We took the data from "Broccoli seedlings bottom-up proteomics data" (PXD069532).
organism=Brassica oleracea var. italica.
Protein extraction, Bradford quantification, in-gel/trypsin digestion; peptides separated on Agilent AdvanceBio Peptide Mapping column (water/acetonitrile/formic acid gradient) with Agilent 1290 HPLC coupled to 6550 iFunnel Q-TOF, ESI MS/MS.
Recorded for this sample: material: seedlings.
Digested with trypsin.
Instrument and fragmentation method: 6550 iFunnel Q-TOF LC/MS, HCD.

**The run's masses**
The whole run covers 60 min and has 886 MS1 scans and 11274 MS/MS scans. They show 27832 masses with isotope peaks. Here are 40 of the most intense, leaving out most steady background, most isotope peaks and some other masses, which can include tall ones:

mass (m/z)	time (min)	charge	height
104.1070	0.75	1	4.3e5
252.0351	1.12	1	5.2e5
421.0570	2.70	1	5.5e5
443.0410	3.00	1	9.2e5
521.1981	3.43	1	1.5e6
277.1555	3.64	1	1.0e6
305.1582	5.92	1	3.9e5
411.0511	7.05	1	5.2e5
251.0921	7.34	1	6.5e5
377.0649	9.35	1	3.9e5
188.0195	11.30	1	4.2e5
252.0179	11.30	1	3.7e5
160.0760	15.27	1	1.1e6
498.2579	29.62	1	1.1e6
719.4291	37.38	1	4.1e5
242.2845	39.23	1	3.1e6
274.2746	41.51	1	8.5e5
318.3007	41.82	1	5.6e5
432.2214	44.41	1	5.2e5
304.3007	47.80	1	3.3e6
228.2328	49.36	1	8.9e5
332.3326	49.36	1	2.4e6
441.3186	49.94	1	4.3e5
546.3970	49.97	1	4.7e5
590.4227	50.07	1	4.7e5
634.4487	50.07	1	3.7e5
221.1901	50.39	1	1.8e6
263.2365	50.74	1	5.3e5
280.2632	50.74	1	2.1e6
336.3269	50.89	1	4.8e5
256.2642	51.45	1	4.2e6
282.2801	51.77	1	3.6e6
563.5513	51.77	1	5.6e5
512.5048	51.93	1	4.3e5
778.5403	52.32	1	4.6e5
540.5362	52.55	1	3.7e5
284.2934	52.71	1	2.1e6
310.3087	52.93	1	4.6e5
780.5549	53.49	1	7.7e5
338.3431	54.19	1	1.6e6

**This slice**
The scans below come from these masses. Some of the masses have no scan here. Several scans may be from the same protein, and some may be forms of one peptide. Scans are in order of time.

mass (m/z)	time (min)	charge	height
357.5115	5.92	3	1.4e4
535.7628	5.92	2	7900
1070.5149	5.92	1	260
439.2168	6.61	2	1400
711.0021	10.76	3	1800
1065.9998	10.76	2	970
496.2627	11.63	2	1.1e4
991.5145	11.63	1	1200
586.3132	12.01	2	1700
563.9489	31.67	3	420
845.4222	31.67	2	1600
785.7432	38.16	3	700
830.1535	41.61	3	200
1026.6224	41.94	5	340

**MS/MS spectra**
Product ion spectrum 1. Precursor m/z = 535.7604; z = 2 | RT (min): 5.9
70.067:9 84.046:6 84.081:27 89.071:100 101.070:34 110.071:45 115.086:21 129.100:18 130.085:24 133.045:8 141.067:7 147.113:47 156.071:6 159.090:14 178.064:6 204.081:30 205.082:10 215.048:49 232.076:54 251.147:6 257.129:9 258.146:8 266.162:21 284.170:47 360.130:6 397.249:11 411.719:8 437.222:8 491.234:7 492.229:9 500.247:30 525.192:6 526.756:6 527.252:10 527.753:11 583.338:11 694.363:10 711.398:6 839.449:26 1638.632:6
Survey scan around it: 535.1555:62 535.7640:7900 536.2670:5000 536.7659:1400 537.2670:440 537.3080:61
Ranked matches:
1. AC[Carbamidomethyl]QQWLHK (secure, 99%)
Source protein: Bifunctional inhibitor/plant lipid transfer protein/seed storage helical domain-containing protein (BOLC1T03708H, A0A3P6GAV5)
Ion assignments: b2 = 232.076 | y2 = 284.170 | y1 = 147.113 | imm H = 110.071 | imm Q = 101.070 | y7++ = 500.247 | a2 = 204.081 | imm K-NH3 = 84.081 | y6 = 839.449 | y1-NH3 = 130.085 | y2-H2O = 266.162 | imm W = 159.090 | prec-NH3++ isotope = 527.753 | y4 = 583.338 | y3 = 397.249 | y5-NH3 = 694.363 | prec-NH3++ = 527.252 | imm C(cam) = 133.045 | y6-NH3++ = 411.719 | prec-H2O++ = 526.756 | y5 = 711.398 | imm Q-NH3 = 84.046 | b3 = 360.130

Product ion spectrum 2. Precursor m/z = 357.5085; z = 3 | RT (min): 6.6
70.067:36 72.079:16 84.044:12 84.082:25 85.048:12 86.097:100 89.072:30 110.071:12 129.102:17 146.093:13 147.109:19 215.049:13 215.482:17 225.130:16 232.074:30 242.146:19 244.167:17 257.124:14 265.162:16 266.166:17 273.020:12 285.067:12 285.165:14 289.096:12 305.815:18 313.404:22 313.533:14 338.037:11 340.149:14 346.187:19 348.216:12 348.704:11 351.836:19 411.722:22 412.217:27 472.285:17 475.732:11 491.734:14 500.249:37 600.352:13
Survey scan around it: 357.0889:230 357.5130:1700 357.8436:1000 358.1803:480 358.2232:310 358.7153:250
Ranked matches:
1. AC[Carbamidomethyl]QQWLHK (favoured, 80%)
Source protein: Bifunctional inhibitor/plant lipid transfer protein/seed storage helical domain-containing protein (BOLC1T03708H, A0A3P6GAV5), if the peptide is right
Ion assignments: imm L/I = 86.097 | y7++ = 500.249 | b2 = 232.074 | imm K-NH3 = 84.082 | y6-NH3++ = 411.722 | prec-NH3+++ = 351.836 | y1-H2O = 129.102 | y7-NH3++ = 491.734 | imm H = 110.071 | imm Q-NH3 = 84.044

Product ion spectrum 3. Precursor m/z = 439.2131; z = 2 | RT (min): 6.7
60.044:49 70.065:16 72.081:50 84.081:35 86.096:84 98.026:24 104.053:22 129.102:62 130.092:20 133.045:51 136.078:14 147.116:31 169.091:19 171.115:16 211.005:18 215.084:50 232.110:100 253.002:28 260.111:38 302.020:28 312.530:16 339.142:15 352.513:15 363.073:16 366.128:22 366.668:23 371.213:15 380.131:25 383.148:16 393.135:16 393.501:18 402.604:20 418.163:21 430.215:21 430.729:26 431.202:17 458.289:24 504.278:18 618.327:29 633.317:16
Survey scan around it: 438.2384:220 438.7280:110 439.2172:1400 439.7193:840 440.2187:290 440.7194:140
Ranked matches: no reliable match

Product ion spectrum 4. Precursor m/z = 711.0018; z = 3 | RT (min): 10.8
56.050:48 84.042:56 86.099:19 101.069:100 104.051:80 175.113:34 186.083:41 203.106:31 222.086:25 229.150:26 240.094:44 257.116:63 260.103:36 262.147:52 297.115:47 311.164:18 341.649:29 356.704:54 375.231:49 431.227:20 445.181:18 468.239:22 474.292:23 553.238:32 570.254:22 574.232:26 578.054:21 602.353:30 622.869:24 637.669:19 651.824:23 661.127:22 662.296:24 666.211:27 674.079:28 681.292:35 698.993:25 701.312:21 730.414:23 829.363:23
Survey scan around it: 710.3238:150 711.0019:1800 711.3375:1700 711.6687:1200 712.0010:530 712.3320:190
Ranked matches:
1. QQQGQQMQGQQMQQVISR (probable, 90%)
Source protein: Bifunctional inhibitor/plant lipid transfer protein/seed storage helical domain-containing protein (BOLC3T13500H, A0A3P6A066)
Ion assignments: a1 = 101.069 | imm M = 104.051 | imm Q-NH3 = 84.042 | y6-H2O++ = 356.704 | y2 = 262.147 | y3 = 375.231 | b2-NH3 = 240.094 | b6-NH3 = 681.292 | y5 = 602.353 | y6 = 730.414 | y4 = 474.292 | y11++ = 651.824 | b5 = 570.254 | y7++ = 431.227 | internal-GQQM = 445.181

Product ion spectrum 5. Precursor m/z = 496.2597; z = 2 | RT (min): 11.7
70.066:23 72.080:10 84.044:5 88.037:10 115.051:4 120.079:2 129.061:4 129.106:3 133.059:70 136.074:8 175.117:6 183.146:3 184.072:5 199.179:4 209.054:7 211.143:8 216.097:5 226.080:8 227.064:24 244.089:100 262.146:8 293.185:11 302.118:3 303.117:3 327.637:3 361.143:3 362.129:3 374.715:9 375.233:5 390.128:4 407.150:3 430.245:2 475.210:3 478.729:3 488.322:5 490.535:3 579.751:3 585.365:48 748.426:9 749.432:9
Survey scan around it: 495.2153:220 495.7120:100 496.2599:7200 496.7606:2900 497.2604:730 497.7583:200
Ranked matches:
1. DQYPLISR (secure, 99%)
Source protein: Oleosin (BOLC7T45893H, A0A3P6E7Z2)
Ion assignments: b2 = 244.089 | y5 = 585.365 | b2-NH3 = 227.064 | imm P = 70.066 | y5++ = 293.185 | a1 = 88.037 | y6++ = 374.715 | y6 = 748.426 | imm Y = 136.074 | b2-H2O = 226.080 | internal-PL = 211.143 | y2 = 262.146 | y1 = 175.117 | a2 = 216.097 | y3 = 375.233 | imm Q-NH3 = 84.044 | y4 = 488.322 | b3-NH3 = 390.128 | internal-PL-CO = 183.146 | b3 = 407.150

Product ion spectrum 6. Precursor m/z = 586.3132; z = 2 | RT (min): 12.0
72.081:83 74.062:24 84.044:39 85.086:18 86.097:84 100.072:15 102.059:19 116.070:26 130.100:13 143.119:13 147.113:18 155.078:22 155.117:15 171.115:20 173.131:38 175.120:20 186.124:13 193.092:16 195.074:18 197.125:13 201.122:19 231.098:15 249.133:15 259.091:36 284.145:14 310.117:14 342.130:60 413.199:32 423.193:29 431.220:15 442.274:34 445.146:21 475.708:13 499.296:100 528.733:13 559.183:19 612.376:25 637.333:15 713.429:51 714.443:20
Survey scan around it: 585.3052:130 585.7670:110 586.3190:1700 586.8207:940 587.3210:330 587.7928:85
Ranked matches:
1. EETVTLGPAVR (secure, 99%)
Source protein: 40S ribosomal protein S14 (BOLC3T16757H, A0A3P6B5V6)
Ion assignments: y5 = 499.296 | imm L/I = 86.097 | imm V = 72.081 | b3-H2O = 342.130 | y7 = 713.429 | imm E-H2O = 84.044 | b2 = 259.091 | y4 = 442.274 | y6 = 612.376 | y1 = 175.120 | internal-TV = 201.122 | a2 = 231.098

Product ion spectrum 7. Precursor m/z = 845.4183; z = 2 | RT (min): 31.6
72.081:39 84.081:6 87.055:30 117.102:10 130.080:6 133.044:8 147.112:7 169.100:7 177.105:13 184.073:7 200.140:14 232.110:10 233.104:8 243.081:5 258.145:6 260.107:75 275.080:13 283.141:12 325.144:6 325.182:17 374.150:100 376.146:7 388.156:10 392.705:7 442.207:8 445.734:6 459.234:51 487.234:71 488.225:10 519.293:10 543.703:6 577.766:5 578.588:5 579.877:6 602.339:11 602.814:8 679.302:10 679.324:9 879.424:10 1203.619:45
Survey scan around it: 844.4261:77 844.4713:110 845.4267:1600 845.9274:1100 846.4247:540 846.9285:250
Ranked matches:
1. VC[Carbamidomethyl]NIPQVSIC[Carbamidomethyl]PFQK (secure, 99%)
Source protein: a variant or close relative of Bifunctional inhibitor/plant lipid transfer protein/seed storage helical domain-containing protein (BOLC1T03708H, A0A3P6GAV5)
Ion assignments: b3 = 374.150 | b2 = 260.107 | b4 = 487.234 | y10 = 1203.619 | imm V = 72.081 | imm N = 87.055 | internal-C[Carbamidomethyl]N = 275.080 | a2 = 232.110 | y4 = 519.293 | y5 = 679.324 | imm C(cam) = 133.044 | y1 = 147.112 | y2-NH3 = 258.145 | imm K-NH3 = 84.081

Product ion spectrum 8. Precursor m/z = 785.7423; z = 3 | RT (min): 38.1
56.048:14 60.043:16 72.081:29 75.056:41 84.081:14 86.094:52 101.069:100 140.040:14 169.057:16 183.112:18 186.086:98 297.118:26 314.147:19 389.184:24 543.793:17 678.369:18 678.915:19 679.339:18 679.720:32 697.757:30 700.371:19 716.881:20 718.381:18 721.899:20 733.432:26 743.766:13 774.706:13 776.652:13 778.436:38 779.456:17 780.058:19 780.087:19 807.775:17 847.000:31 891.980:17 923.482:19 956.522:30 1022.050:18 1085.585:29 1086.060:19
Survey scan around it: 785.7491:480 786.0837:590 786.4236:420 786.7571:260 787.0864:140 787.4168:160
Ranked matches:
1. GQQMQQVISRIYQTATHLPR (probable, 85%)
Source protein: Bifunctional inhibitor/plant lipid transfer protein/seed storage helical domain-containing protein (BOLC3T13500H, A0A3P6A066)
Ion assignments: b2 = 186.086 | imm L/I = 86.094 | y13++ = 778.436 | imm V = 72.081 | y18++ = 1085.585 | b3-NH3 = 297.118 | y12++ = 721.899 | b12++ = 716.881 | b3 = 314.147 | prec-NH3+++ = 780.087 | y11++ = 678.369 | y9++ = 543.793 | imm S = 60.043

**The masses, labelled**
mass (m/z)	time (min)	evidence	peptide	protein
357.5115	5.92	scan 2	AC[Carbamidomethyl]QQWLHK (uncertain)	Bifunctional inhibitor/plant lipid transfer protein/seed storage helical domain-containing protein (A0A3P6GAV5), if the peptide is right
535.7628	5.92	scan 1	AC[Carbamidomethyl]QQWLHK	Bifunctional inhibitor/plant lipid transfer protein/seed storage helical domain-containing protein (A0A3P6GAV5)
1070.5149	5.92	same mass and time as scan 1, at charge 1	AC[Carbamidomethyl]QQWLHK	Bifunctional inhibitor/plant lipid transfer protein/seed storage helical domain-containing protein (A0A3P6GAV5)
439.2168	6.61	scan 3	not assigned	-
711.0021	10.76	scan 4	QQQGQQMQGQQMQQVISR	Bifunctional inhibitor/plant lipid transfer protein/seed storage helical domain-containing protein (A0A3P6A066)
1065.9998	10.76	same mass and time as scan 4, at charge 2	QQQGQQMQGQQMQQVISR	Bifunctional inhibitor/plant lipid transfer protein/seed storage helical domain-containing protein (A0A3P6A066)
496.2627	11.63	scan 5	DQYPLISR	Oleosin (A0A3P6E7Z2)
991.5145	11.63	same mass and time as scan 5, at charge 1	DQYPLISR	Oleosin (A0A3P6E7Z2)
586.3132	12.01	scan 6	EETVTLGPAVR	40S ribosomal protein S14 (A0A3P6B5V6)
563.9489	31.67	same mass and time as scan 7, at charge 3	VC[Carbamidomethyl]NIPQVSIC[Carbamidomethyl]PFQK	a variant or close relative of Bifunctional inhibitor/plant lipid transfer protein/seed storage helical domain-containing protein (A0A3P6GAV5)
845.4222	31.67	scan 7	VC[Carbamidomethyl]NIPQVSIC[Carbamidomethyl]PFQK	a variant or close relative of Bifunctional inhibitor/plant lipid transfer protein/seed storage helical domain-containing protein (A0A3P6GAV5)
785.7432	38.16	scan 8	GQQMQQVISRIYQTATHLPR	Bifunctional inhibitor/plant lipid transfer protein/seed storage helical domain-containing protein (A0A3P6A066)
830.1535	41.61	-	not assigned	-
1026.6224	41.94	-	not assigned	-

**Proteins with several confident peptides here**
- Scans 1 and 7: 2 peptides of Bifunctional inhibitor/plant lipid transfer protein/seed storage helical domain-containing protein (BOLC1T03708H, A0A3P6GAV5) or of its close relatives. Scan 2 may belong here too.
- Scans 4 and 8: 2 peptides of Bifunctional inhibitor/plant lipid transfer protein/seed storage helical domain-containing protein (BOLC3T13500H, A0A3P6A066). These scans cover residues 137-164 of its 186 residues.